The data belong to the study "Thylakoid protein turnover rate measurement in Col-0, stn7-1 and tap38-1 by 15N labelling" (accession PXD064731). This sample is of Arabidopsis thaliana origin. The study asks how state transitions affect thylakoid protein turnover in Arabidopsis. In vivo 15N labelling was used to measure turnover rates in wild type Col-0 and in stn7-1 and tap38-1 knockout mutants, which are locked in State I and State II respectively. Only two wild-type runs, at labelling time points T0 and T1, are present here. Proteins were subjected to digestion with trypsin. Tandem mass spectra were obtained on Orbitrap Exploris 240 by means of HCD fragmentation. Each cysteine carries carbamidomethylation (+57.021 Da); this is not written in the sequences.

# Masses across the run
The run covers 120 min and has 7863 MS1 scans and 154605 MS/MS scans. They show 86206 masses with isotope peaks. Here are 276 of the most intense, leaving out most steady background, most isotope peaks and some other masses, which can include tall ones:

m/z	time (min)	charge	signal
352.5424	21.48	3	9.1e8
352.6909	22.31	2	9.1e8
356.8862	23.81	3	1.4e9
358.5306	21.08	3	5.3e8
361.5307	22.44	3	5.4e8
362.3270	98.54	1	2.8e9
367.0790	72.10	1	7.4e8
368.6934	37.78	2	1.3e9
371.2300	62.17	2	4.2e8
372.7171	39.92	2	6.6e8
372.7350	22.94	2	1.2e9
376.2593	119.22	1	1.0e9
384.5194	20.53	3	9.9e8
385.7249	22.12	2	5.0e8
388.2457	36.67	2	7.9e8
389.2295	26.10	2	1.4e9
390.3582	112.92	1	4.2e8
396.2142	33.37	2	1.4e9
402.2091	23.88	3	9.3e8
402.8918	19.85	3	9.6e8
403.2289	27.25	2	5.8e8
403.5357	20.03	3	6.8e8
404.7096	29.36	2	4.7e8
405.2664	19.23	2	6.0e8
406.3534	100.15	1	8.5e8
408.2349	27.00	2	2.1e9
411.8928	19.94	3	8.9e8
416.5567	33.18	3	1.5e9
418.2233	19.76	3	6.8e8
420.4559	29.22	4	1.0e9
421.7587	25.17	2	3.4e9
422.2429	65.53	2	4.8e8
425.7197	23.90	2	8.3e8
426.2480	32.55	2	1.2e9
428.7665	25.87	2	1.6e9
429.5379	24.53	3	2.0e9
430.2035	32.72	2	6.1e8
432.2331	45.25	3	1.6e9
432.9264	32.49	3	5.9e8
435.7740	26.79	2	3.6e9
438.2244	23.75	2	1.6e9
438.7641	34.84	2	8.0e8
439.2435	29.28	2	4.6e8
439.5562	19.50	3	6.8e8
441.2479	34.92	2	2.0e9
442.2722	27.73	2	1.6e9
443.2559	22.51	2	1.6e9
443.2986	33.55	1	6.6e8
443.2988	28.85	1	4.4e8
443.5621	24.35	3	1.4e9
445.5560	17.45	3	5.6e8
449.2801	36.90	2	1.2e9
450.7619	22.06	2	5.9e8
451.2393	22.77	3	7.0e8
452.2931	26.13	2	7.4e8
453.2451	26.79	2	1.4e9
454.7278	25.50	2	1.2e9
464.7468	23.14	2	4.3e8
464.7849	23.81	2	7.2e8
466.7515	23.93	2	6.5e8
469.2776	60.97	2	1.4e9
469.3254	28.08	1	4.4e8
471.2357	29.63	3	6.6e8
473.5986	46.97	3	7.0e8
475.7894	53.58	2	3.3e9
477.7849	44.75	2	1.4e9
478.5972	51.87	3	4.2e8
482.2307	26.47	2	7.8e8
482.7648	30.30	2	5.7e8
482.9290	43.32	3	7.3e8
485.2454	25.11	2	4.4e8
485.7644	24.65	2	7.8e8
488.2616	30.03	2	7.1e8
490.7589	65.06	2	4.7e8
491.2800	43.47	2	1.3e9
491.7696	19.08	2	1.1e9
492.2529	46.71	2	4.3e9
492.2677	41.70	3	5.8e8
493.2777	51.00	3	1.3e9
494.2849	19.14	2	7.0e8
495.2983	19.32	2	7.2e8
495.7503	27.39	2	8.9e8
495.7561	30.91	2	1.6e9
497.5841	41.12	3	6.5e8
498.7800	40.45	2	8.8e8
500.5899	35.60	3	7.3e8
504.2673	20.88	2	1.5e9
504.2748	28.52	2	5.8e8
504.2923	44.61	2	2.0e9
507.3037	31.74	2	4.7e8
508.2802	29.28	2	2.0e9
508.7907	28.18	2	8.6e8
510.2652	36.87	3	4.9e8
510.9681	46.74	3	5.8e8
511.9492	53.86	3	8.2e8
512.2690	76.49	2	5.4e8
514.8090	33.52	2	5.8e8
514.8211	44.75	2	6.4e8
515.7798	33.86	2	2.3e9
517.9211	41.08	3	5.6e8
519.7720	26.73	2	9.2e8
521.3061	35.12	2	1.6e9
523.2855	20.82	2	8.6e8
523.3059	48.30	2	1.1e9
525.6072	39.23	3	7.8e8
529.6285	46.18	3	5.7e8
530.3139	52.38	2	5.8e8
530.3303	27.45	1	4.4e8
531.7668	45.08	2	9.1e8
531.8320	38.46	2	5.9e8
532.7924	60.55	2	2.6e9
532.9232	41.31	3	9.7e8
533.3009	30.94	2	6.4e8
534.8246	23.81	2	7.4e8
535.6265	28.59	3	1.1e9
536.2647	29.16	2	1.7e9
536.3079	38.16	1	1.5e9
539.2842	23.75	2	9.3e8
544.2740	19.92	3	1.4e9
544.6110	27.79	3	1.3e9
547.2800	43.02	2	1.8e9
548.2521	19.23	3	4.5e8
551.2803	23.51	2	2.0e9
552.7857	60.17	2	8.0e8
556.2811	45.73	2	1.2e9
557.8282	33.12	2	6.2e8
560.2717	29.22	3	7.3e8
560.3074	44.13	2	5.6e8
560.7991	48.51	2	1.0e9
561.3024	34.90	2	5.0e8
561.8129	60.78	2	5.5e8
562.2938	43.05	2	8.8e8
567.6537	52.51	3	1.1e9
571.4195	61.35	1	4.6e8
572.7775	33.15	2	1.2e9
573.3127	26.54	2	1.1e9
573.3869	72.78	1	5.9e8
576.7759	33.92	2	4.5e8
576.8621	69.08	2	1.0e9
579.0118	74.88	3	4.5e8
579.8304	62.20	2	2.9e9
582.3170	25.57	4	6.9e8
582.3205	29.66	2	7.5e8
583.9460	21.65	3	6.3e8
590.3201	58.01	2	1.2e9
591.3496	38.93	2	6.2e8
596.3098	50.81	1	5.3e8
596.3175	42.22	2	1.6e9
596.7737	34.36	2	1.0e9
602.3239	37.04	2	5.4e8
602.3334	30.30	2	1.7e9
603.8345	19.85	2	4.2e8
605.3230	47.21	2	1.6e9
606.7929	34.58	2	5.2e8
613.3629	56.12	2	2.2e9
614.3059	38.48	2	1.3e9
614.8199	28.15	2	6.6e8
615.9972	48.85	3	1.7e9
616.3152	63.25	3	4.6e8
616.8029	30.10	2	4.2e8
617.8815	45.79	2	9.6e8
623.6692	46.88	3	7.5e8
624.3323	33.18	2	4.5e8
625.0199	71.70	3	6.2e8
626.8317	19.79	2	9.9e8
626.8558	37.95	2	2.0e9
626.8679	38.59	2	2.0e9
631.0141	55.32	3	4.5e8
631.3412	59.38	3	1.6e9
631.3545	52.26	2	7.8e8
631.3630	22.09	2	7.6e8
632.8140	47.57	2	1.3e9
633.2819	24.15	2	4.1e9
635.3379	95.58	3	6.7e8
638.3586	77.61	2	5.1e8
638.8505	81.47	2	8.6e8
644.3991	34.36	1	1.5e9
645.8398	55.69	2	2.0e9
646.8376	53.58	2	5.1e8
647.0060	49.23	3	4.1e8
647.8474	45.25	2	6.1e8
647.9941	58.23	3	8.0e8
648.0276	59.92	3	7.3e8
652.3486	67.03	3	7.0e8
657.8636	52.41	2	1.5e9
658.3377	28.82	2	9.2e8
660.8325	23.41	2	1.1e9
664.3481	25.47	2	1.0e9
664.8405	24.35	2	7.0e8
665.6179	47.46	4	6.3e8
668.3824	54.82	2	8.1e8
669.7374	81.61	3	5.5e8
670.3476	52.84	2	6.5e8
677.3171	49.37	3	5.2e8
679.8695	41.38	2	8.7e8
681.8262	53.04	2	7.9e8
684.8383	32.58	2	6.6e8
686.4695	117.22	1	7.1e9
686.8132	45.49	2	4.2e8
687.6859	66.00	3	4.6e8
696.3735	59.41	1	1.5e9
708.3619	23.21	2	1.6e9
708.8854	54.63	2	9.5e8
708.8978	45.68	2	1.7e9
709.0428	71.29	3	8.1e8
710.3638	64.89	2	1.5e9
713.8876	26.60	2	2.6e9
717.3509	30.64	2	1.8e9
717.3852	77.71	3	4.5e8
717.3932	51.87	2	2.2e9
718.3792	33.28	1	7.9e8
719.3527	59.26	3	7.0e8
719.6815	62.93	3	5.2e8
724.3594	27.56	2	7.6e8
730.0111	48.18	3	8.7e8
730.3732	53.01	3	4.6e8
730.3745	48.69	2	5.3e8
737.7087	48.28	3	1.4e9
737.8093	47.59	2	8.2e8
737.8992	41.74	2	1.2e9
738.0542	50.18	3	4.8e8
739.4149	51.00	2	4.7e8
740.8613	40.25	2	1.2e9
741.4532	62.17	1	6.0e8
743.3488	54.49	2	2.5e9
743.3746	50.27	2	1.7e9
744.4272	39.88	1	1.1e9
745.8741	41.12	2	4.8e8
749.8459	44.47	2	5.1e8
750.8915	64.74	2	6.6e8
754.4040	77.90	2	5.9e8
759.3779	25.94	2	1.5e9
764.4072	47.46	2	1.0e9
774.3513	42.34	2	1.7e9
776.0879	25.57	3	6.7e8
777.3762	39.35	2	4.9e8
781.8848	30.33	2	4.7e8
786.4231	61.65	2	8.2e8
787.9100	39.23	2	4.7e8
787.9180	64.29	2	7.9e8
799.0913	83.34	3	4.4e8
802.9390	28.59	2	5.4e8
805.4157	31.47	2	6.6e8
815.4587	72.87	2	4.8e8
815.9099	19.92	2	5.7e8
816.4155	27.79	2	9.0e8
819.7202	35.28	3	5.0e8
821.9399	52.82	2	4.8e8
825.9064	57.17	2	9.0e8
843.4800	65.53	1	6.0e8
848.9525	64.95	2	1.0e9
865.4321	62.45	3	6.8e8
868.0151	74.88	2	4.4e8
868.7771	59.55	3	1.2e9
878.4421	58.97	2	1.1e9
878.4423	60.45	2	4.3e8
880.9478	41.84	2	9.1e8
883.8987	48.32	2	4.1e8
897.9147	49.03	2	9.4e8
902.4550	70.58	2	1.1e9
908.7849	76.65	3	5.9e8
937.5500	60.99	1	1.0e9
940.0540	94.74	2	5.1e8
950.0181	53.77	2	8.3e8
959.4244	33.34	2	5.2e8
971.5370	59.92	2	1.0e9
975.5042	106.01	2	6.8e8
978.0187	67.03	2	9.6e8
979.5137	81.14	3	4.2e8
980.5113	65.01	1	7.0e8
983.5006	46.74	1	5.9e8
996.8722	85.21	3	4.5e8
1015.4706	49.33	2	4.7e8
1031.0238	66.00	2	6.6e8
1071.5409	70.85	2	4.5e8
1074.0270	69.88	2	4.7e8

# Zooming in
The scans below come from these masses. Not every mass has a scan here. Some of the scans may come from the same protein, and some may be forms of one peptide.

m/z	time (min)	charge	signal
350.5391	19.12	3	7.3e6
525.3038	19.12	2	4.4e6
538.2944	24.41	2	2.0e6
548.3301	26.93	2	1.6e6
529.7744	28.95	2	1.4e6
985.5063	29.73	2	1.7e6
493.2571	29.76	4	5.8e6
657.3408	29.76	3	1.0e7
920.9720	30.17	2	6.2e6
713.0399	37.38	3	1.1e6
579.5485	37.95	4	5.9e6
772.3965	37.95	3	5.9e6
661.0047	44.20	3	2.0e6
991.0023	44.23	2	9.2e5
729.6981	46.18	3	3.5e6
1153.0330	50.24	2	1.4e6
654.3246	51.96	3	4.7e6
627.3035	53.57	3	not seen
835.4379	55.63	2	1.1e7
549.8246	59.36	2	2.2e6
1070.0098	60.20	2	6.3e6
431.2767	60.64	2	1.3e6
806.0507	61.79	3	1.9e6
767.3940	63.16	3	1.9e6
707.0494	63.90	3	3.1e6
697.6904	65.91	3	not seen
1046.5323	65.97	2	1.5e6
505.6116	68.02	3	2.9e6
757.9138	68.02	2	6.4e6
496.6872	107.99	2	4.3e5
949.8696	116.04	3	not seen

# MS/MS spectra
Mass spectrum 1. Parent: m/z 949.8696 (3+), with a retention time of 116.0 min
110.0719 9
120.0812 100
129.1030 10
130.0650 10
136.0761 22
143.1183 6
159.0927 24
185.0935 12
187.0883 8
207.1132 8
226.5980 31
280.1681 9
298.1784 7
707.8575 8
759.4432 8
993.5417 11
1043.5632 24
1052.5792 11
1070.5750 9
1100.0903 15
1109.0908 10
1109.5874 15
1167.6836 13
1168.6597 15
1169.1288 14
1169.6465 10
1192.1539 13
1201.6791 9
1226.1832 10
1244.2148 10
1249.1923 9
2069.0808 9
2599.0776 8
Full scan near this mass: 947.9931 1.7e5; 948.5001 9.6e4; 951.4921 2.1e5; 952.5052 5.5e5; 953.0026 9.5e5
Peak labels: none
Interpretation: no reliable match

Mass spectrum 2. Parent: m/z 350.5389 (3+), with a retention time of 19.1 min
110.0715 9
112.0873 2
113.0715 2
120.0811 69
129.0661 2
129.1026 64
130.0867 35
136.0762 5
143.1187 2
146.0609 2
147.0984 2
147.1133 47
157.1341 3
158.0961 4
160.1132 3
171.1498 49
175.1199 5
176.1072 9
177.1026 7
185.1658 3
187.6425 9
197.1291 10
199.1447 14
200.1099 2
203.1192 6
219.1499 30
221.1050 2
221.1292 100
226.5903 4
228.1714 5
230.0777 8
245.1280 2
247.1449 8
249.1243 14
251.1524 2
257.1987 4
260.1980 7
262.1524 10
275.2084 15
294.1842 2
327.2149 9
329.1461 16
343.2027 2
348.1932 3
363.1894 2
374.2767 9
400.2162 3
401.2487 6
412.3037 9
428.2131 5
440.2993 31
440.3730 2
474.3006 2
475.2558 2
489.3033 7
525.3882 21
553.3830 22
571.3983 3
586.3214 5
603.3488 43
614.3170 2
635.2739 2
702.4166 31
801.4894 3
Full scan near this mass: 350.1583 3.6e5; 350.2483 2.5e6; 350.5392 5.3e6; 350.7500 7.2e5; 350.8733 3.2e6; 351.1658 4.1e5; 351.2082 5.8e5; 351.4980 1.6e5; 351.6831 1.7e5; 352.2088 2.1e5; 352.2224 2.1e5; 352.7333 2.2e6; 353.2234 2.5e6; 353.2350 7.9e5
Peak labels:
m/z 147.1133: y1 +K
m/z 275.2084: y2 +K
m/z 374.2767: y3 +V
m/z 187.6425: y3^2
m/z 489.3033: y4 +D
m/z 603.3488: y5 +N
m/z 702.4166: y6 +V
m/z 801.4894: y7 +V
m/z 401.2487: y7^2
m/z 249.1243: b2 +TF
m/z 348.1932: b3 +V
m/z 129.1026: y1-H2O
m/z 130.0867: y1-NH3
m/z 257.1987: y2-H2O
m/z 586.3214: y5-NH3
m/z 343.2027: y6-NH3^2
m/z 221.1292: a2
m/z 171.1498: internal-VV-CO
m/z 199.1447: internal-VV
m/z 219.1499: internal-FV-CO
m/z 228.1714: internal-VK
m/z 230.0777: internal-ND
m/z 247.1449: internal-FV
m/z 329.1461: internal-VND
m/z 428.2131: internal-VVND
m/z 120.0811: immonium F
Interpretation: TFVVNDVKK
Probability: 99%
Source protein: Protein COFACTOR ASSEMBLY OF COMPLEX C SUBUNIT B CCB1, chloroplastic (CCB1, Q9LSE4)

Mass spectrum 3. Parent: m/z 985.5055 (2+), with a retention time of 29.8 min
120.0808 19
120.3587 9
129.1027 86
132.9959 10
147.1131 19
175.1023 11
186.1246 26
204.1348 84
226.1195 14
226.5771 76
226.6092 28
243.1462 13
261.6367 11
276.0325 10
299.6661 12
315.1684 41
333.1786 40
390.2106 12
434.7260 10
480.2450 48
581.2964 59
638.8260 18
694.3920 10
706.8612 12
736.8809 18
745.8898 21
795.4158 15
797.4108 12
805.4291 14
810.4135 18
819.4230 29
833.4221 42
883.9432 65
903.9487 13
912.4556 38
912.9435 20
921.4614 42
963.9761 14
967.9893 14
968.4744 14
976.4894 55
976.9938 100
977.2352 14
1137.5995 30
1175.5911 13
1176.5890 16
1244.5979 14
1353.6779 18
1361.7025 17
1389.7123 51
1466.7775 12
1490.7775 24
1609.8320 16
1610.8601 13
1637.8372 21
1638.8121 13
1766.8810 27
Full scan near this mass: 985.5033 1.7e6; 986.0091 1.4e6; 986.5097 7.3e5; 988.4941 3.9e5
Peak labels:
m/z 147.1131: y1 +K
m/z 204.1348: y2 +G
m/z 333.1786: y3 +E
m/z 480.2450: y4 +F
m/z 581.2964: y5 +T
m/z 694.3920: y6 +I
m/z 795.4158: y7 +T
m/z 1137.5995: y10 +RGE
m/z 1353.6779: y12 +TD
m/z 1466.7775: y13 +I
m/z 921.4614: y16^2 +NFN
m/z 243.1462: b2 +KN
m/z 390.2106: b3 +F
m/z 833.4221: b7
m/z 1175.5911: b10 +RGE
m/z 638.8260: b11^2 +T
m/z 1389.7123: b12 +I
m/z 1490.7775: b13 +T
m/z 745.8898: b13^2
m/z 1637.8372: b14 +F
m/z 819.4230: b14^2
m/z 1766.8810: b15 +E
m/z 883.9432: b15^2
m/z 912.4556: b16^2 +G
m/z 129.1027: y1-H2O
m/z 186.1246: y2-H2O
m/z 315.1684: y3-H2O
m/z 912.9435: y16-NH3^2
m/z 226.1195: b2-NH3
m/z 736.8809: b13-H2O^2
m/z 810.4135: b14-H2O^2
m/z 903.9487: b16-NH3^2
m/z 805.4291: a7
m/z 976.4894: p-H2O^2
m/z 976.9938: p-NH3^2
m/z 120.0808: immonium F
m/z 1176.5890: b10+i
Interpretation: KNFNITDRGETITFEGK
Probability: 99%
Source protein: Protein COFACTOR ASSEMBLY OF COMPLEX C SUBUNIT B CCB1, chloroplastic (CCB1, Q9LSE4)

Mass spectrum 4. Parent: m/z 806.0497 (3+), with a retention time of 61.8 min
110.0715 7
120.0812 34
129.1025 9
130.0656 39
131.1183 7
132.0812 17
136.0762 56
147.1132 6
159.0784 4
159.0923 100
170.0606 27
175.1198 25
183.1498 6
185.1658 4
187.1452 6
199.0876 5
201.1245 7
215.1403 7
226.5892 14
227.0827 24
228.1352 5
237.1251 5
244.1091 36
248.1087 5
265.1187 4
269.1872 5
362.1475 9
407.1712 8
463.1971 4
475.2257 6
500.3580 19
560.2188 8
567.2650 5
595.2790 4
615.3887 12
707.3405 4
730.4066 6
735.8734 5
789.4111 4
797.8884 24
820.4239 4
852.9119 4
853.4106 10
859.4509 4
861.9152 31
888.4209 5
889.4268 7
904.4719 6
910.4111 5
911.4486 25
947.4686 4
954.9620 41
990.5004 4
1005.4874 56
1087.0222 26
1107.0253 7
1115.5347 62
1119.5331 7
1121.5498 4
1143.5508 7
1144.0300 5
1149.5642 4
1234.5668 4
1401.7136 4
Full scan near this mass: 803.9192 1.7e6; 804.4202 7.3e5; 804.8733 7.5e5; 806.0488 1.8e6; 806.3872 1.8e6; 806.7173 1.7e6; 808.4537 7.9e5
Peak labels:
m/z 175.1198: y1 +R
m/z 500.3580: y4 +IVI
m/z 615.3887: y5 +D
m/z 730.4066: y6 +D
m/z 859.4509: y7 +E
m/z 990.5004: y8 +M
m/z 1119.5331: y9 +E
m/z 1234.5668: y10 +D
m/z 797.8884: y13^2 +GFR
m/z 861.9152: y14^2 +Q
m/z 911.4486: y15^2 +V
m/z 954.9620: y16^2 +S
m/z 1005.4874: y17^2 +T
m/z 1087.0222: y18^2 +Y
m/z 1115.5347: y19^2 +G
m/z 244.1091: b2 +WG
m/z 407.1712: b3 +Y
m/z 852.9119: y14-H2O^2
m/z 853.4106: y14-NH3^2
m/z 1107.0253: y19-NH3^2
m/z 228.1352: internal-VQ
m/z 237.1251: internal-YT-CO
m/z 265.1187: internal-YT
m/z 120.0812: immonium F
m/z 136.0762: immonium Y
m/z 159.0923: immonium W
Interpretation: WGYTSVQGFRDEMEDDIVIR
Probability: 99%
Source protein: Protein phosphatase 2C 57 (PPH1, P49599)

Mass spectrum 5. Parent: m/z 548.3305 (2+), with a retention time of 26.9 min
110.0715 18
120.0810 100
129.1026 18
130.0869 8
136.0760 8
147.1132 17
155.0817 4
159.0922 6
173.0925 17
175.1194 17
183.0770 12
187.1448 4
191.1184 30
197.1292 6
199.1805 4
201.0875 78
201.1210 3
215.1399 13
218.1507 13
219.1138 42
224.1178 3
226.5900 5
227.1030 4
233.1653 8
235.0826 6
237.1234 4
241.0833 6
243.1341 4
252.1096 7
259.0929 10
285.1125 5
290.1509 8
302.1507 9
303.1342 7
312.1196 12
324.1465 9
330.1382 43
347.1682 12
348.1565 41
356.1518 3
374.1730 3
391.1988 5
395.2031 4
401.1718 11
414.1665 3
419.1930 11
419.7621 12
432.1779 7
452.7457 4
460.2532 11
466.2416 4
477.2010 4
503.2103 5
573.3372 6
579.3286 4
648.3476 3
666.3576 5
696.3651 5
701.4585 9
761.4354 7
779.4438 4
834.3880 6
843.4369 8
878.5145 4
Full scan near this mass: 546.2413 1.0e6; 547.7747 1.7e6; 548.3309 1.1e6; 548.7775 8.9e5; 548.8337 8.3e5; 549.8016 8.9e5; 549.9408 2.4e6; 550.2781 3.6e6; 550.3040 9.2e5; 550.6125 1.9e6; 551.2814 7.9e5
Peak labels:
m/z 147.1132: y1 +K
m/z 218.1507: y2 +A
m/z 701.4585: y7
m/z 419.7621: y8^2 +H
m/z 395.2031: b4
m/z 466.2416: b5 +A
m/z 579.3286: b6 +L
m/z 666.3576: b7 +S
m/z 779.4438: b8 +I
m/z 878.5145: b9 +V
m/z 129.1026: y1-H2O
m/z 130.0869: y1-NH3
m/z 201.1210: y2-NH3
m/z 648.3476: b7-H2O
m/z 761.4354: b8-H2O
m/z 110.0715: immonium H
Interpretation: SGLHALSIVAK
Probability: 90%
Source protein: SufE-like protein 1, chloroplastic/mitochondrial (SUFE1, Q84W65)

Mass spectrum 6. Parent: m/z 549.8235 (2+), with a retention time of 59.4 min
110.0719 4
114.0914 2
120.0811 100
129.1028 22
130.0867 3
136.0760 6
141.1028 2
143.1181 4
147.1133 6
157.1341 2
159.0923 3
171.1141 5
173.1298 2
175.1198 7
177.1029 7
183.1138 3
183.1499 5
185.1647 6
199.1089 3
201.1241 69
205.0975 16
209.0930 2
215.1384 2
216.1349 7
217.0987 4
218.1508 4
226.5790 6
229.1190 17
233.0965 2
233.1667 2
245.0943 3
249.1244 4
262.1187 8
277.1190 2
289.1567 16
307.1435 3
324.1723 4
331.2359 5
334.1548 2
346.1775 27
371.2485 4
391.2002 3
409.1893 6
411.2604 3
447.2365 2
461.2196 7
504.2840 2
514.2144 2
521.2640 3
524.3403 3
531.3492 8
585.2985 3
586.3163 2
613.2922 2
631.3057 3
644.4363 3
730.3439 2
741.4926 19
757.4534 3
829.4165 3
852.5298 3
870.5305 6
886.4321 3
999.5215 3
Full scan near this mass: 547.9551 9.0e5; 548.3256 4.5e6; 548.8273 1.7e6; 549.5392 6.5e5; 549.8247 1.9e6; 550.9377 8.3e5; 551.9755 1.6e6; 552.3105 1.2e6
Peak labels:
m/z 147.1133: y1 +K
m/z 218.1508: y2 +A
m/z 331.2359: y3 +L
m/z 531.3492: y5 +SL
m/z 644.4363: y6 +I
m/z 741.4926: y7 +P
m/z 371.2485: y7^2
m/z 870.5305: y8 +E
m/z 229.1190: b2 +DI
m/z 129.1028: y1-H2O
m/z 130.0867: y1-NH3
m/z 852.5298: y8-H2O
m/z 201.1241: a2
m/z 411.2604: internal-PISL
Interpretation: DIEPISLLAK
Probability: 99%
Source protein: RING-type E3 ubiquitin transferase (AT9943_LOCUS12894, A0A7G2ERR4)

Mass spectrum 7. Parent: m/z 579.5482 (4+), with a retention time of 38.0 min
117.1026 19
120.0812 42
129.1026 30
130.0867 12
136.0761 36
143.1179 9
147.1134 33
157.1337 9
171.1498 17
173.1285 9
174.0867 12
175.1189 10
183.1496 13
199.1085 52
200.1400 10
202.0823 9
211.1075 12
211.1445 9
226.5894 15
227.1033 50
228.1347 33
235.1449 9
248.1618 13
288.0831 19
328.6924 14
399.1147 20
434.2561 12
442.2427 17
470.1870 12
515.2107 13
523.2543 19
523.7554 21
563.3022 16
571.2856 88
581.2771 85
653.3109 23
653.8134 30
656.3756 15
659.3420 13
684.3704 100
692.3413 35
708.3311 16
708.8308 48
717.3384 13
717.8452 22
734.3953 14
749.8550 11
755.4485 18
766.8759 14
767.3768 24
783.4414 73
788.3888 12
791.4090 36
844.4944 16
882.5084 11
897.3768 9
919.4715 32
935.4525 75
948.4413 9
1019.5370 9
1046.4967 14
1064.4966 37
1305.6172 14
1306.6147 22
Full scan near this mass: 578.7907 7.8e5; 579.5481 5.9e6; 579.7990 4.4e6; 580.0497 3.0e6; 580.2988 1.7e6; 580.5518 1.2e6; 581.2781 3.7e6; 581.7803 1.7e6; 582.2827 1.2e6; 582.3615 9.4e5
Peak labels:
m/z 147.1134: y1 +K
m/z 434.2561: y3 +MR
m/z 563.3022: y4 +E
m/z 692.3413: y5 +E
m/z 791.4090: y6 +V
m/z 919.4715: y7 +Q
m/z 1305.6172: y11
m/z 653.3109: y11^2
m/z 717.3384: y12^2 +Q
m/z 766.8759: y13^2 +V
m/z 442.2427: b4
m/z 571.2856: b5 +E
m/z 684.3704: b6 +I
m/z 783.4414: b7 +V
m/z 882.5084: b8 +V
m/z 129.1026: y1-H2O
m/z 130.0867: y1-NH3
m/z 708.3311: y12-H2O^2
m/z 708.8308: y12-NH3^2
m/z 656.3756: a6
m/z 755.4485: a7
m/z 288.0831: internal-GDD
m/z 653.8134: y11^2+i
m/z 717.8452: y12^2+i
m/z 767.3768: y13^2+i
m/z 1306.6147: y11+i
Interpretation: GRLDEIVVQGDDVQVEEMRK
Probability: 99%
Source protein: Protein COFACTOR ASSEMBLY OF COMPLEX C SUBUNIT B CCB1, chloroplastic (CCB1, Q9LSE4)

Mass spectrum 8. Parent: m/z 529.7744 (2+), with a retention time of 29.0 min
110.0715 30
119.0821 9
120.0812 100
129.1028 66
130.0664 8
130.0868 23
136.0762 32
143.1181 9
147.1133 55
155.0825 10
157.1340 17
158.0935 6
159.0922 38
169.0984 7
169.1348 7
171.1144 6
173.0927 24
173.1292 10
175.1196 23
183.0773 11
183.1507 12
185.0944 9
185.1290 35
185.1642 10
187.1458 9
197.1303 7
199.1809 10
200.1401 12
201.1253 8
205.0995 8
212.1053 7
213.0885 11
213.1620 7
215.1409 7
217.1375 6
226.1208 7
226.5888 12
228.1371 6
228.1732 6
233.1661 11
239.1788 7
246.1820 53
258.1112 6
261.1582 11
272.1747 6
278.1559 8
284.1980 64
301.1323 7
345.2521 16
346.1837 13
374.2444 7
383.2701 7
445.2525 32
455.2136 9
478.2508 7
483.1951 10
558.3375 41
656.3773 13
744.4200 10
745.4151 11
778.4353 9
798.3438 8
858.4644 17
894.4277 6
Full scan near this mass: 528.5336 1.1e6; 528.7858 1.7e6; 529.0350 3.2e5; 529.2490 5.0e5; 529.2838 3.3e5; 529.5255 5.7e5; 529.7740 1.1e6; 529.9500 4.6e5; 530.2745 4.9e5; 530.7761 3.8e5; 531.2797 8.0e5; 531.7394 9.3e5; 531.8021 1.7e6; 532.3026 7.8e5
Peak labels:
m/z 175.1196: y1 +R
m/z 346.1837: y3 +NG
m/z 445.2525: y4 +V
m/z 558.3375: y5 +I
m/z 744.4200: y6 +W
m/z 858.4644: y8 +GG
m/z 258.1112: b3 +EAG
m/z 158.0935: y1-NH3
m/z 183.0773: b2-H2O
m/z 483.1951: b5-H2O
m/z 173.0927: a2
m/z 301.1323: internal-GGW
m/z 159.0922: immonium W
Interpretation: EAGGWIVNGR
Probability: 99%
Source protein: Protein phosphatase 2C 57 (PPH1, P49599)

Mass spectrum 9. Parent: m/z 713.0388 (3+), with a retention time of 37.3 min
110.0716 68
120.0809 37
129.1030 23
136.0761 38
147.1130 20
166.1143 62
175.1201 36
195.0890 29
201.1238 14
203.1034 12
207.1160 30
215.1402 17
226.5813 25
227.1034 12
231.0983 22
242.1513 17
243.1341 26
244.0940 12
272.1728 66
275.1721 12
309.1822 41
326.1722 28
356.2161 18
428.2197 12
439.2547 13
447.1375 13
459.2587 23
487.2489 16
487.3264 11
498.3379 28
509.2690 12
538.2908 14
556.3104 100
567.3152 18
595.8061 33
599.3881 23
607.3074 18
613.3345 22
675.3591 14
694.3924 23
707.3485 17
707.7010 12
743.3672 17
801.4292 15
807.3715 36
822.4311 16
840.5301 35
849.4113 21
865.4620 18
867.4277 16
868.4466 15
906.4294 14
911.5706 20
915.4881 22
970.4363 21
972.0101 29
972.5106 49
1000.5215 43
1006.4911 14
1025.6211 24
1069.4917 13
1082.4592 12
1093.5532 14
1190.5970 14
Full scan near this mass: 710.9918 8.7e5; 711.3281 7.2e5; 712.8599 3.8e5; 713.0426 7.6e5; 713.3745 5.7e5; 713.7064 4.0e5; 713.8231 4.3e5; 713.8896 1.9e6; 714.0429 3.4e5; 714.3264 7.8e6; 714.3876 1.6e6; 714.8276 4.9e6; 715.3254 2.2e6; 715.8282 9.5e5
Peak labels:
m/z 175.1201: y1 +R
m/z 166.1143: y2^2 +R
m/z 801.4292: y14^2
m/z 865.4620: y15^2 +Q
m/z 972.0101: y17^2 +NV
m/z 1000.5215: y18^2 +G
m/z 195.0890: b2 +HG
m/z 356.2161: y6-H2O^2
m/z 556.3104: y10-NH3^2
m/z 110.0716: immonium H
m/z 972.5106: y17^2+i
Interpretation: HGNVQLACESLAQVALDRR
Probability: 90%
Source protein: Protein phosphatase 2C 57 (PPH1, P49599)

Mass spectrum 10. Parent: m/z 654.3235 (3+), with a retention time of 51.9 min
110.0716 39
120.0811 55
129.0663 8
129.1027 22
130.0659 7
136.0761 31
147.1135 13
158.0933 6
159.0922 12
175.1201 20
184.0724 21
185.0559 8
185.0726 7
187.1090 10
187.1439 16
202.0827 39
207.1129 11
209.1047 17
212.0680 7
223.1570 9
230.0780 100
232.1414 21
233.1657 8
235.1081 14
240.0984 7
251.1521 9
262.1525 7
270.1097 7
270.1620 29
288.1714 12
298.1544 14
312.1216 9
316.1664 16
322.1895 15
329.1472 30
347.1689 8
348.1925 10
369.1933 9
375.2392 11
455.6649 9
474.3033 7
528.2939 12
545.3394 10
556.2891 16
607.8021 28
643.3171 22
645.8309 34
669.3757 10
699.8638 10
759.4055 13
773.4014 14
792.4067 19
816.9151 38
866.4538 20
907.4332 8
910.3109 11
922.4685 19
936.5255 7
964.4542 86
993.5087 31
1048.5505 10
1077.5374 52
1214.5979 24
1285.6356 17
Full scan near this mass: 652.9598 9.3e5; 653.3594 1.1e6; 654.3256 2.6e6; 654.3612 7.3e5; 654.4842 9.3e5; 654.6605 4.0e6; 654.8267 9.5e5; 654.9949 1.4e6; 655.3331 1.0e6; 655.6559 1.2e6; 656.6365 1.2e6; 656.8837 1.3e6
Peak labels:
m/z 175.1201: y1 +R
m/z 262.1525: y2 +S
m/z 375.2392: y3 +L
m/z 474.3033: y4 +V
m/z 545.3394: y5 +A
m/z 792.4067: y7 +SC
m/z 907.4332: y8 +D
m/z 964.4542: y9 +G
m/z 1077.5374: y10 +I
m/z 1214.5979: y11 +H
m/z 607.8021: y11^2
m/z 1285.6356: y12 +A
m/z 643.3171: y12^2
m/z 699.8638: y13^2 +I
m/z 773.4014: y14^2 +F
m/z 816.9151: y15^2 +S
m/z 866.4538: y16^2 +V
m/z 230.0780: b2 +ND
m/z 329.1472: b3 +V
m/z 158.0933: y1-NH3
m/z 212.0680: b2-H2O
m/z 312.1216: b3-NH3
m/z 202.0827: a2
m/z 187.1090: internal-VS
m/z 207.1129: internal-SF-CO
m/z 209.1047: internal-AH
m/z 223.1570: internal-HI-CO
m/z 235.1081: internal-SF
m/z 251.1521: internal-HI
m/z 322.1895: internal-IAH
m/z 348.1925: internal-SFI
m/z 110.0716: immonium H
m/z 120.0811: immonium F
Interpretation: NDVSFIAHIGDSCAVLSR
Probability: 99%
Source protein: Protein phosphatase 2C 57 (PPH1, P49599)

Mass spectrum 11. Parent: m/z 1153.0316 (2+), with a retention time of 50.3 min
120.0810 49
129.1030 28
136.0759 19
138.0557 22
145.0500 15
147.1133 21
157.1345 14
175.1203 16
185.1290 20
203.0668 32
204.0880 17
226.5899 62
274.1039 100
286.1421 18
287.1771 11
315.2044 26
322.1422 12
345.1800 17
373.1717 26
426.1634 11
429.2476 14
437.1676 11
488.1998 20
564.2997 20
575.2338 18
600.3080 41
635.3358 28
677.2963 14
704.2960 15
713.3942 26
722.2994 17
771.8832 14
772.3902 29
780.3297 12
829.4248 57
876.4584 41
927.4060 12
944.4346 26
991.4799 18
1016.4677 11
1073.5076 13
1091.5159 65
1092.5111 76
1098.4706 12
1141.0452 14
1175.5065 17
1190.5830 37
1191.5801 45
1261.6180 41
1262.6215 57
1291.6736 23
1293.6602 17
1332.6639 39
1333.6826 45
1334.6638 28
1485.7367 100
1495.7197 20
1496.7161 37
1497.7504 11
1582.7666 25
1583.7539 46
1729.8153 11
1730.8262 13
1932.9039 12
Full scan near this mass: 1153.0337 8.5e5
Peak labels:
m/z 147.1133: y1 +K
m/z 564.2997: y6
m/z 635.3358: y7 +A
m/z 772.3902: y8 +H
m/z 829.4248: y9 +G
m/z 944.4346: y10 +D
m/z 1091.5159: y11 +F
m/z 1190.5830: y12 +V
m/z 1261.6180: y13 +A
m/z 1332.6639: y14 +A
m/z 1495.7197: y15 +Y
m/z 1582.7666: y16 +S
m/z 1729.8153: y17 +F
m/z 203.0668: b2 +SD
m/z 274.1039: b3 +A
m/z 373.1717: b4 +V
m/z 488.1998: b5 +D
m/z 575.2338: b6 +S
m/z 722.2994: b7 +F
m/z 129.1030: y1-H2O
m/z 315.2044: y3-H2O
m/z 927.4060: y10-NH3
m/z 1073.5076: y11-H2O
m/z 704.2960: b7-H2O
m/z 345.1800: a4
m/z 286.1421: internal-DAV
m/z 322.1422: internal-SFS
m/z 437.1676: internal-DSFS
m/z 120.0810: immonium F
m/z 136.0759: immonium Y
m/z 1092.5111: y11+i
m/z 1191.5801: y12+i
m/z 1262.6215: y13+i
m/z 1496.7161: y15+i
m/z 1730.8262: y17+i
Interpretation: SDAVDSFSYAAVFDGHAGSSSVK picked at isotope +1
Probability: 99%
Source protein: Protein phosphatase 2C 57 (PPH1, P49599)

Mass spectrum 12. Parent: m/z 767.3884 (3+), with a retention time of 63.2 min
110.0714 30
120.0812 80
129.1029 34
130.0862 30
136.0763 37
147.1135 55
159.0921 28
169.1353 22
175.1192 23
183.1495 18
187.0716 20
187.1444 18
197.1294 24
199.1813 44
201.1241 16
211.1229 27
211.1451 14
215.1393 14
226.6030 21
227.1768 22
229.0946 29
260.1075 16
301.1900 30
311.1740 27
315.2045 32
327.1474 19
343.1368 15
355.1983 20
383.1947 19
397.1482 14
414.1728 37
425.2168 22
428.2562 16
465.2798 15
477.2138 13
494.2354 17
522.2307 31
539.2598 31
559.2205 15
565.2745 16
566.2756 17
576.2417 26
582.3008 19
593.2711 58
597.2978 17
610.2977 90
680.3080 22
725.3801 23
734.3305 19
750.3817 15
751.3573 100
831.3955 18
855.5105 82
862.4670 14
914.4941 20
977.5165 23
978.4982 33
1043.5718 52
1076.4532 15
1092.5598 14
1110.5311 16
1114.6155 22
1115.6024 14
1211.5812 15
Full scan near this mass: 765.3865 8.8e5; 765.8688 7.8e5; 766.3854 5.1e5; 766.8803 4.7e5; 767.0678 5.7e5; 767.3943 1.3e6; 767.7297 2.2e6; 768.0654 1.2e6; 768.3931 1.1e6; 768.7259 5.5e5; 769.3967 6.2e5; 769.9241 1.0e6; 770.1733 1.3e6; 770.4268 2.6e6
Peak labels: none
Interpretation: unknown

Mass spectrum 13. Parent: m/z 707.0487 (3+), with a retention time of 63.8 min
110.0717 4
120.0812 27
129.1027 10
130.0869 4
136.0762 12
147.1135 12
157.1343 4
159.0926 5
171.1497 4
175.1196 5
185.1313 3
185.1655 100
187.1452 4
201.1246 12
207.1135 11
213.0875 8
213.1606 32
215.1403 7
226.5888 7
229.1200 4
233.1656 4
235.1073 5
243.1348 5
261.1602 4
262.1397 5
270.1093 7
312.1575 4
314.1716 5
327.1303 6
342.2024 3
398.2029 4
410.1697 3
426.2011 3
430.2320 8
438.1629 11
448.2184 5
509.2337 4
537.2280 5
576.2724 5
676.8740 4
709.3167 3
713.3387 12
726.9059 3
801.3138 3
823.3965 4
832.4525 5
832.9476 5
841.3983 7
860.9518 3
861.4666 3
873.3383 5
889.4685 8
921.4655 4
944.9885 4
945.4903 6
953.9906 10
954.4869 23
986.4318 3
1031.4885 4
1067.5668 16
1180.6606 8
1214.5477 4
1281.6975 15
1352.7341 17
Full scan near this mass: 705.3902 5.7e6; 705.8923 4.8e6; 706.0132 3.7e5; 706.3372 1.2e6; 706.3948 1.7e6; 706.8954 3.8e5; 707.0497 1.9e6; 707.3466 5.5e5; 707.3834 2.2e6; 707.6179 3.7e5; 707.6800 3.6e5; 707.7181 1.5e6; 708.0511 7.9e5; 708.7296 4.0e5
Peak labels:
m/z 147.1135: y1 +K
m/z 262.1397: y2 +D
m/z 448.2184: y3 +W
m/z 576.2724: y4 +Q
m/z 713.3387: y5 +H
m/z 841.3983: y6 +Q
m/z 954.4869: y7 +L
m/z 1067.5668: y8 +L
m/z 1180.6606: y9 +I
m/z 1281.6975: y10 +T
m/z 1352.7341: y11 +A
m/z 676.8740: y11^2
m/z 832.4525: y14^2 +PDV
m/z 860.9518: y15^2 +G
m/z 889.4685: y16^2 +G
m/z 953.9906: y17^2 +E
m/z 213.1606: b2 +VI
m/z 342.2024: b3 +E
m/z 129.1027: y1-H2O
m/z 130.0869: y1-NH3
m/z 823.3965: y6-H2O
m/z 944.9885: y17-H2O^2
m/z 945.4903: y17-NH3^2
m/z 921.4655: b10-H2O
m/z 185.1655: a2
m/z 187.1452: internal-TI-CO
m/z 213.0875: internal-PD
m/z 215.1403: internal-TI
m/z 243.1348: internal-IE
m/z 270.1093: internal-GPD
m/z 312.1575: internal-PDV
m/z 327.1303: internal-GGPD
m/z 110.0717: immonium H
m/z 159.0926: immonium W
m/z 832.9476: y14^2+i
Interpretation: VIEGGPDVATILLQHQWDK
Probability: 99%
Source protein: Aldehyde dehydrogenase family 3 member F1 (ALDH3F1, Q70E96)

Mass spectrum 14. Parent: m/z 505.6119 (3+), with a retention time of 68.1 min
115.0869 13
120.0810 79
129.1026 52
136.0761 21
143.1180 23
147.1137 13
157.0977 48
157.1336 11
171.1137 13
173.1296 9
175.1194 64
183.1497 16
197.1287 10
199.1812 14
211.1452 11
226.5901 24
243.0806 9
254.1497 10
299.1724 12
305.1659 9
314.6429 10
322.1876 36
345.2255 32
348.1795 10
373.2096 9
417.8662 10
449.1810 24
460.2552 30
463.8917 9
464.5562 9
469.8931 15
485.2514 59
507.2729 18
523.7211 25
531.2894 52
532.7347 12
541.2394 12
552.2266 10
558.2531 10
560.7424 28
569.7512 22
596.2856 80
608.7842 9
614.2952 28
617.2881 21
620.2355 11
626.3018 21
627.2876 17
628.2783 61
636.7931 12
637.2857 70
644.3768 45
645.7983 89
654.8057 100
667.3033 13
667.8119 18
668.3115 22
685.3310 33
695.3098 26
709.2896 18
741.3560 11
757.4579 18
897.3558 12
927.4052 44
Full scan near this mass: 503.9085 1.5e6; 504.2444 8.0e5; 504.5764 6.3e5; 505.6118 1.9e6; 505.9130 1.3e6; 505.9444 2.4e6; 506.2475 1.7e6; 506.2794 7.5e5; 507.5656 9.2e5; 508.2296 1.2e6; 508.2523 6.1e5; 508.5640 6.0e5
Peak labels:
m/z 175.1194: y1 +R
m/z 345.2255: y3 +LG
m/z 460.2552: y4 +D
m/z 531.2894: y5 +A
m/z 644.3768: y6 +I
m/z 757.4579: y7 +I
m/z 558.2531: b5
Interpretation: SQDNISIIIADLGR
Probability: 99%
Source protein: Protein phosphatase 2C 57 (PPH1, P49599)

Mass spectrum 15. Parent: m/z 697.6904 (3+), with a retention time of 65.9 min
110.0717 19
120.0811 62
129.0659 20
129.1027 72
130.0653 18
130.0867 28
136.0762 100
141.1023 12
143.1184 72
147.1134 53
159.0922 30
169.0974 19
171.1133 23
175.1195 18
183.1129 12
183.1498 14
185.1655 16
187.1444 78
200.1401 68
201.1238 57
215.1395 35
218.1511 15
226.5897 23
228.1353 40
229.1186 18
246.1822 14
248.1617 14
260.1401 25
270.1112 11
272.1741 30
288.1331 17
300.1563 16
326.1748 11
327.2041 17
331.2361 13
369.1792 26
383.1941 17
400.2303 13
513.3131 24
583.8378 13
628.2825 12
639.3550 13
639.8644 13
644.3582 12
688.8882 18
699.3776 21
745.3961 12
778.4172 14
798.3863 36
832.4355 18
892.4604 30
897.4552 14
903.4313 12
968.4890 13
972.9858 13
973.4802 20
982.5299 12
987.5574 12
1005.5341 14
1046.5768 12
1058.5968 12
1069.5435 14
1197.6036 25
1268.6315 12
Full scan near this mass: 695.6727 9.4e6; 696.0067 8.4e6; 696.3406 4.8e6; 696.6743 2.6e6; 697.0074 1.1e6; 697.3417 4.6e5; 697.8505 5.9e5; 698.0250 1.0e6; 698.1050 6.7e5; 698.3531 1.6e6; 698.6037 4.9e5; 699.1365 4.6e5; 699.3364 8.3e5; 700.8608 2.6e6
Peak labels:
m/z 147.1134: y1 +K
m/z 331.2361: y3 +AI
m/z 778.4172: y8
m/z 892.4604: y9 +N
m/z 1005.5341: y10 +L
m/z 129.1027: y1-H2O
m/z 130.0867: y1-NH3
m/z 972.9858: y20-NH3^2
m/z 120.0811: immonium F
m/z 973.4802: y20-NH3^2+i
Interpretation: ECVGALQAGSLLNGGDFAAIK
Probability: 90%
Source protein: Protein phosphatase 2C 57 (PPH1, P49599)

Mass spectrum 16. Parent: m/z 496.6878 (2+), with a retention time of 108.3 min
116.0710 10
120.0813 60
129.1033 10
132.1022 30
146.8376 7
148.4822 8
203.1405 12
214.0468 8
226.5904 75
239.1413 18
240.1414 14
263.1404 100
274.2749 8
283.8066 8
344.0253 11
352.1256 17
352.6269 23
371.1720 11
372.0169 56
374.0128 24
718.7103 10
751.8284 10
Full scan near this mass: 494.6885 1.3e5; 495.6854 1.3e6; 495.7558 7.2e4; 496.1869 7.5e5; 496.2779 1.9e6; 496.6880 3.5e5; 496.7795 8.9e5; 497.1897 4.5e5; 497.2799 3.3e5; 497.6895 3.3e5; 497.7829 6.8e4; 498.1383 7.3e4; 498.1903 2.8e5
Peak labels: none
Interpretation: no reliable match

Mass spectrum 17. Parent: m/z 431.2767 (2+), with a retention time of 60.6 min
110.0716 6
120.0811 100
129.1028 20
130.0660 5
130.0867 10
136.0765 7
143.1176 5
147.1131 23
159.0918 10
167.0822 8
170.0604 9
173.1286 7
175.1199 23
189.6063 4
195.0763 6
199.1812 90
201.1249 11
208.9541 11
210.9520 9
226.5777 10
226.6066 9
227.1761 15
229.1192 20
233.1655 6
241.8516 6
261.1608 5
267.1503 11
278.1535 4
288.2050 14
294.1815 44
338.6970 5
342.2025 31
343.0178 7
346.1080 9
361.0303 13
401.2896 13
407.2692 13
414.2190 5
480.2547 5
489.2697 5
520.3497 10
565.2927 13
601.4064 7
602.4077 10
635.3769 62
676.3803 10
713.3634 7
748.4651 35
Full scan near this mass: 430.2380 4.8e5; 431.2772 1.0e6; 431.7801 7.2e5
Peak labels:
m/z 147.1131: y1 +K
m/z 294.1815: y2 +F
m/z 407.2692: y3 +L
m/z 520.3497: y4 +I
m/z 635.3769: y5 +D
m/z 748.4651: y6 +L
m/z 227.1761: b2 +LL
m/z 342.2025: b3 +D
m/z 129.1028: y1-H2O
m/z 130.0867: y1-NH3
m/z 199.1812: a2
m/z 201.1249: internal-LD-CO
m/z 229.1192: internal-LD
m/z 233.1655: internal-LF-CO
m/z 261.1608: internal-LF
m/z 489.2697: internal-DILF
m/z 120.0811: immonium F
Interpretation: LLDILFK
Probability: 50%
Competing matches: ILDIIFK - 50%
Source protein: Putative callose synthase 8 (CALS8, Q9LUD7)

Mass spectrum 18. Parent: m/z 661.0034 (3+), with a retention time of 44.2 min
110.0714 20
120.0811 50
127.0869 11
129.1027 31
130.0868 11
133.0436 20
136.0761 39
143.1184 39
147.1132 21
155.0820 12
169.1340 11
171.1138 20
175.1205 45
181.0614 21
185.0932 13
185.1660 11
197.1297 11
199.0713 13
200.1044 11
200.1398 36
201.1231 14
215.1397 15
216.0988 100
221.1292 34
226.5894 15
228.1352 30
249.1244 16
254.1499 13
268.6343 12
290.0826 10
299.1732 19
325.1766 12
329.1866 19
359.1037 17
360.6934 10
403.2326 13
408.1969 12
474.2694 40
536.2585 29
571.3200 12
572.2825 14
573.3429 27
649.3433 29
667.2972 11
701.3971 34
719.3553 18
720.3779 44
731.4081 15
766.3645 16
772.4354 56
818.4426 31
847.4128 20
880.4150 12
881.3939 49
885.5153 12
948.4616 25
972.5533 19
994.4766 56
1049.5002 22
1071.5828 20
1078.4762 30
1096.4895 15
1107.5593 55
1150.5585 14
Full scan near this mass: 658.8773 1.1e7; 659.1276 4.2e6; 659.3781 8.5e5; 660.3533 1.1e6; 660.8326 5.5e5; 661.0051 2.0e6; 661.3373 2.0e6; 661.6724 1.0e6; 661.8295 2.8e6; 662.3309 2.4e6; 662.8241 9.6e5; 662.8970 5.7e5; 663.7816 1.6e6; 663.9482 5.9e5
Peak labels:
m/z 175.1205: y1 +R
m/z 403.2326: y3 +LD
m/z 474.2694: y4 +A
m/z 573.3429: y5 +V
m/z 701.3971: y6 +Q
m/z 772.4354: y7 +A
m/z 885.5153: y8 +L
m/z 972.5533: y9 +S
m/z 408.1969: b4
m/z 536.2585: b5 +Q
m/z 268.6343: b5^2
m/z 649.3433: b6 +L
m/z 325.1766: b6^2
m/z 720.3779: b7 +A
m/z 360.6934: b7^2
m/z 880.4150: b8 +C
m/z 1096.4895: b10 +ES
m/z 1078.4762: b10-H2O
m/z 299.1732: internal-AQV
m/z 110.0714: immonium H
m/z 133.0436: immonium C(cam)
Interpretation: HGNVQLACESLAQVALDR
Probability: 99%
Source protein: Protein phosphatase 2C 57 (PPH1, P49599)
Further peaks fit a co-eluting peptide: GLTTTQFYFSR/2 at m/z 660.84, with b2 171.1138, y4 572.2825, y5 719.3553, y6 847.4128, y7 948.4616, y9 1150.5585

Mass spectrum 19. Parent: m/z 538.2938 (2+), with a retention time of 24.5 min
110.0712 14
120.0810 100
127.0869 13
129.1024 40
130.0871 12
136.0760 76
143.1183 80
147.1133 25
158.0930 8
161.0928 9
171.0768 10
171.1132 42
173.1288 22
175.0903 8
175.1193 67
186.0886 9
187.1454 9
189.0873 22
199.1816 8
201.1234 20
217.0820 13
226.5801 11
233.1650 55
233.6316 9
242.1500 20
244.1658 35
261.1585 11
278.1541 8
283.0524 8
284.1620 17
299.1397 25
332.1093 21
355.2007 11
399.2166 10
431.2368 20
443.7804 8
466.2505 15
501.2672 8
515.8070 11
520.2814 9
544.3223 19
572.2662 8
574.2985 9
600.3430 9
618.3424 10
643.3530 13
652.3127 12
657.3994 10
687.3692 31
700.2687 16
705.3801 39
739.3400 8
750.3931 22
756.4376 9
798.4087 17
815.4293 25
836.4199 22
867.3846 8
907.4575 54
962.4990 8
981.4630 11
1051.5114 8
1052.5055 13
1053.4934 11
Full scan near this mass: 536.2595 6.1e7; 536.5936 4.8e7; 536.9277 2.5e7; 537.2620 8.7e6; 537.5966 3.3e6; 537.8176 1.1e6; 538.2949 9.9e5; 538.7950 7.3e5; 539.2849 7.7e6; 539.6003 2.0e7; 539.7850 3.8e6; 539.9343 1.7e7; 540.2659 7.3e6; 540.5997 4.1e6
Peak labels:
m/z 147.1133: y1 +K
m/z 244.1658: y2 +P
m/z 501.2672: y4 +QE
m/z 600.3430: y5 +V
m/z 687.3692: y6 +S
m/z 815.4293: y7 +Q
m/z 962.4990: y8 +F
m/z 261.1585: b2 +LF
m/z 129.1024: y1-H2O
m/z 130.0871: y1-NH3
m/z 355.2007: y3-H2O
m/z 798.4087: y7-NH3
m/z 399.2166: y7-H2O^2
m/z 233.1650: a2
m/z 120.0810: immonium F
Interpretation: LFQSVQEPK
Probability: 99%
Source protein: SufE-like protein 1, chloroplastic/mitochondrial (SUFE1, Q84W65)
Further peaks fit a co-eluting peptide: AVAMSATEGLK/2 at m/z 539.28, with b2 171.1132, b3 242.1500, y7 705.3801, y8 836.4199, y9 907.4575

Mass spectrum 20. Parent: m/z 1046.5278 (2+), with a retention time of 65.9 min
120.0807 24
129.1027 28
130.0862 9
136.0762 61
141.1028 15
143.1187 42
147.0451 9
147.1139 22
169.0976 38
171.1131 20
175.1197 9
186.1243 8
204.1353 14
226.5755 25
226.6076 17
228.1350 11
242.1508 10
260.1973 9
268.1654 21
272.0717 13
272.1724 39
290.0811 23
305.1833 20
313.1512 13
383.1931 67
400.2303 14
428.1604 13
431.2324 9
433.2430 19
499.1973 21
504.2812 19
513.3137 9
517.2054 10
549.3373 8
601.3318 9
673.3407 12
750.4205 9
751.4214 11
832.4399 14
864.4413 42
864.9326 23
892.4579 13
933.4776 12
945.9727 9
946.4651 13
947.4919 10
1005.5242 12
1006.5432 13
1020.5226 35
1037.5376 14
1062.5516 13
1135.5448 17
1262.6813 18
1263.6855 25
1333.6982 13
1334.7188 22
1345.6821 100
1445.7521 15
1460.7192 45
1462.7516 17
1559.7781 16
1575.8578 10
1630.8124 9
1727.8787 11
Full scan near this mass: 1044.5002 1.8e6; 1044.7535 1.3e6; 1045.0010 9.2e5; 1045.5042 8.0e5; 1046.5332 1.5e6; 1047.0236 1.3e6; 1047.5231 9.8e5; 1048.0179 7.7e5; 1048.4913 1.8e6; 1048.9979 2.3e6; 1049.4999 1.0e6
Compared with scan 15, the neutral mass is about 0.99 Da heavier. The peaks in common include that scan's y1, y9 and y10.
Peak labels:
m/z 147.1139: y1 +K
m/z 260.1973: y2 +I
m/z 549.3373: y5 +FAA
m/z 892.4579: y9
m/z 1005.5242: y10 +L
m/z 1262.6813: y13 +GSL
m/z 1333.6982: y14 +A
m/z 1462.7516: y15 +Q[Deamidated]
m/z 1575.8578: y16 +L
m/z 290.0811: b2 +EC
m/z 517.2054: b5 +VGA
m/z 129.1027: y1-H2O
m/z 130.0862: y1-NH3
m/z 1445.7521: y15-NH3
m/z 272.0717: b2-H2O
m/z 428.1604: b4-H2O
m/z 499.1973: b5-H2O
m/z 1037.5376: p-H2O^2
m/z 228.1350: internal-VGA
m/z 242.1508: internal-GAL
m/z 120.0807: immonium F
m/z 1263.6855: y13+i
Interpretation: ECVGALQ[Deamidated]AGSLLNGGDFAAIK
Probability: 95%
Source protein: Protein phosphatase 2C 57 (PPH1, P49599)

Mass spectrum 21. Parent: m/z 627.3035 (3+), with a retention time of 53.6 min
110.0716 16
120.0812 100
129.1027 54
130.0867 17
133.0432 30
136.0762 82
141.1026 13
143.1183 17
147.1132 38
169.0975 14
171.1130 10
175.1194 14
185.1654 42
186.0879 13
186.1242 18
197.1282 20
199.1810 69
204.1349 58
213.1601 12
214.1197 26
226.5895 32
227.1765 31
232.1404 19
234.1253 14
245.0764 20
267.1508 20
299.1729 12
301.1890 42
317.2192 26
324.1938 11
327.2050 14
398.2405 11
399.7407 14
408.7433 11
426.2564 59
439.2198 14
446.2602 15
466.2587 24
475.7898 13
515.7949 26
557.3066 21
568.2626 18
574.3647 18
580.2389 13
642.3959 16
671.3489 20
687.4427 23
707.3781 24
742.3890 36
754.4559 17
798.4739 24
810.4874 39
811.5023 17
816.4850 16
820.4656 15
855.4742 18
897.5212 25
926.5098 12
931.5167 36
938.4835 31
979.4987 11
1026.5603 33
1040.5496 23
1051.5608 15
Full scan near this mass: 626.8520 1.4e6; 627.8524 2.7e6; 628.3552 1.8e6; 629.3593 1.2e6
Peak labels:
m/z 147.1132: y1 +K
m/z 204.1349: y2 +G
m/z 317.2192: y3 +L
m/z 707.3781: y6 +FQD
m/z 820.4656: y7 +L
m/z 129.1027: y1-H2O
m/z 130.0867: y1-NH3
m/z 186.1242: y2-H2O
m/z 120.0812: immonium F
m/z 133.0432: immonium C(cam)
Interpretation: DNEDKICNALFQDLGK
Probability: 90%
Source protein: Aldehyde dehydrogenase family 3 member F1 (ALDH3F1, Q70E96)
Further peaks fit a co-eluting peptide: VINALANPIDGR/2 at m/z 626.86, with y1 175.1194, b2 213.1601, y2 232.1404, b3 327.2050, b4 398.2405, y5 557.3066, y6 671.3489, y7 742.3890, y8 855.4742, y9 926.5098, y10 1040.5496

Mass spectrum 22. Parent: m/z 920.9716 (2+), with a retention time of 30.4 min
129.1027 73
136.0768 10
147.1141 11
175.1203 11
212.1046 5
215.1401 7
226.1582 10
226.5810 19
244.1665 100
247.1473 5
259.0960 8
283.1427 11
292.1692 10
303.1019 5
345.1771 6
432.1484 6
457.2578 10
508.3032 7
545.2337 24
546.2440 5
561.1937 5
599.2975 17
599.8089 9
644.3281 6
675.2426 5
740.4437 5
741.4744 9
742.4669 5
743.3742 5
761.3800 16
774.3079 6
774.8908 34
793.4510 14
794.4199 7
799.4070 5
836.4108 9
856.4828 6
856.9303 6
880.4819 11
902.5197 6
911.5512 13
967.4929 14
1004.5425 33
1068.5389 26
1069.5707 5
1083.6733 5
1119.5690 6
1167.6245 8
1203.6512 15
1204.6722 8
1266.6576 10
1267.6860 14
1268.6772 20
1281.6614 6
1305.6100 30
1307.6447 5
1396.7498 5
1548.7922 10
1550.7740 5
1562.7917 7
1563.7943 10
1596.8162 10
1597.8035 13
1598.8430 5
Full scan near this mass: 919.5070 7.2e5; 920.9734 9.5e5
Peak labels: none
Interpretation: unassigned

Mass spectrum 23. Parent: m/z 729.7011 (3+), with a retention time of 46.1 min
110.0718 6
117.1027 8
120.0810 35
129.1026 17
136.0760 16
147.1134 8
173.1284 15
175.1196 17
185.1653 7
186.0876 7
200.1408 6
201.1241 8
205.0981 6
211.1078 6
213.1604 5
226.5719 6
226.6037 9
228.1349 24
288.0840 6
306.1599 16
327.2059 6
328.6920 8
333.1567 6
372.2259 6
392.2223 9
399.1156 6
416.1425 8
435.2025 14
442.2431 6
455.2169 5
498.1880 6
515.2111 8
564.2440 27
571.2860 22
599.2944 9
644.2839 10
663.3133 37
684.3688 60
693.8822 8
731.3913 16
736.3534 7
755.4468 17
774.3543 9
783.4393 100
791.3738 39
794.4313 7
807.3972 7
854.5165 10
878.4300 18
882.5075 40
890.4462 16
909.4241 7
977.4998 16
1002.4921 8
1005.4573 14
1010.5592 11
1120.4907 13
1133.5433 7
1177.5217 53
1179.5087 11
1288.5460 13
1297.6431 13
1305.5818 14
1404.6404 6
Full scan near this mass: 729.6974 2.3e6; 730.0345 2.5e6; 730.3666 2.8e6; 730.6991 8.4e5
Relative to scan 7, the neutral mass is about 128.08 Da lighter. The peaks in common include scan 7's b4, b5, b6, b7 and b8. Shifted by that mass: scan 7's y6 to 663.3133 (y5 here), y7 to 791.3738 (y6 here), y11 to 1177.5217 (y10 here).
Peak labels:
m/z 175.1196: y1 +R
m/z 306.1599: y2 +M
m/z 435.2025: y3 +E
m/z 564.2440: y4 +E
m/z 663.3133: y5 +V
m/z 791.3738: y6 +Q
m/z 890.4462: y7 +V
m/z 1005.4573: y8 +D
m/z 1120.4907: y9 +D
m/z 1177.5217: y10 +G
m/z 1305.5818: y11 +Q
m/z 1404.6404: y12 +V
m/z 442.2431: b4
m/z 571.2860: b5 +E
m/z 684.3688: b6 +I
m/z 783.4393: b7 +V
m/z 392.2223: b7^2
m/z 882.5075: b8 +V
m/z 1010.5592: b9 +Q
m/z 1297.6431: b12 +GDD
m/z 774.3543: y6-NH3
m/z 1288.5460: y11-NH3
m/z 644.2839: y11-H2O^2
m/z 755.4468: a7
m/z 854.5165: a8
m/z 185.1653: internal-IV-CO
m/z 186.0876: internal-QG
m/z 200.1408: internal-VQ-CO
m/z 213.1604: internal-IV
m/z 228.1349: internal-VQ
m/z 288.0840: internal-GDD
m/z 327.2059: internal-VVQ
m/z 416.1425: internal-QGDD
Interpretation: GRLDEIVVQGDDVQVEEMR
Probability: 99%
Source protein: Protein COFACTOR ASSEMBLY OF COMPLEX C SUBUNIT B CCB1, chloroplastic (CCB1, Q9LSE4)

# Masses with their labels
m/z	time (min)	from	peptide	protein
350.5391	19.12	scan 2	TFVVNDVKK	CCB1
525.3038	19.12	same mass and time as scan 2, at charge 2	TFVVNDVKK	CCB1
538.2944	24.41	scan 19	LFQSVQEPK	SUFE1
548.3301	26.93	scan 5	SGLHALSIVAK	SUFE1
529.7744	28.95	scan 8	EAGGWIVNGR	PPH1
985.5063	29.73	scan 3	KNFNITDRGETITFEGK	CCB1
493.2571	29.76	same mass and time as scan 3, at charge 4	KNFNITDRGETITFEGK	CCB1
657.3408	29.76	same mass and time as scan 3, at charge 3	KNFNITDRGETITFEGK	CCB1
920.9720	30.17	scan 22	unknown	-
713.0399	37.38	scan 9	HGNVQLACESLAQVALDRR	PPH1
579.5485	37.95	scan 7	GRLDEIVVQGDDVQVEEMRK	CCB1
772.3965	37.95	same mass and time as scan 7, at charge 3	GRLDEIVVQGDDVQVEEMRK	CCB1
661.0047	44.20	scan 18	HGNVQLACESLAQVALDR	PPH1
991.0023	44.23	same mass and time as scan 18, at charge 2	HGNVQLACESLAQVALDR	PPH1
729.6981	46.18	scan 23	GRLDEIVVQGDDVQVEEMR	CCB1
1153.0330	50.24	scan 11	SDAVDSFSYAAVFDGHAGSSSVK picked at isotope +1	PPH1
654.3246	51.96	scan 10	NDVSFIAHIGDSCAVLSR	PPH1
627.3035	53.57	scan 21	DNEDKICNALFQDLGK	ALDH3F1
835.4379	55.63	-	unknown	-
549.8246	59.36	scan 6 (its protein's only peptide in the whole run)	DIEPISLLAK	RING-type E3 ubiquitin transferase (A0A7G2ERR4) (rests on one peptide)
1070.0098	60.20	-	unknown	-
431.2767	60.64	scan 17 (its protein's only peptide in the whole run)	LLDILFK (I or L uncertain)	CALS8 (rests on one peptide)
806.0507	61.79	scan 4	WGYTSVQGFRDEMEDDIVIR	PPH1
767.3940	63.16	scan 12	unknown	-
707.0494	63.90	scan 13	VIEGGPDVATILLQHQWDK	ALDH3F1
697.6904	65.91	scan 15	ECVGALQAGSLLNGGDFAAIK	PPH1
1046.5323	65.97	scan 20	ECVGALQ[Deamidated]AGSLLNGGDFAAIK	PPH1
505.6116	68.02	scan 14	SQDNISIIIADLGR	PPH1
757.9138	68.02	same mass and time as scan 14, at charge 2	SQDNISIIIADLGR	PPH1
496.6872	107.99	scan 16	unknown	-
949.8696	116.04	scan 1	unknown	-

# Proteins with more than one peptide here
- Scans 2, 3, 7 and 23: 4 peptides of Protein COFACTOR ASSEMBLY OF COMPLEX C SUBUNIT B CCB1, chloroplastic (CCB1, Q9LSE4). These scans cover residues 117-125, 141-157 and 228-247 of its 267 residues.
- Scans 4, 8, 9, 10, 11, 14, 15, 18 and 20: 8 peptides of Protein phosphatase 2C 57 (PPH1, P49599). These scans cover residues 60-102, 111-131, 170-187, 216-225 and 318-350 of its 388 residues.
- Scans 5 and 19: 2 peptides of SufE-like protein 1, chloroplastic/mitochondrial (SUFE1, Q84W65). These scans cover residues 93-101 and 356-366 of its 371 residues.
- Scans 13 and 21: 2 peptides of Aldehyde dehydrogenase family 3 member F1 (ALDH3F1, Q70E96). These scans cover residues 43-58 and 169-187 of its 484 residues.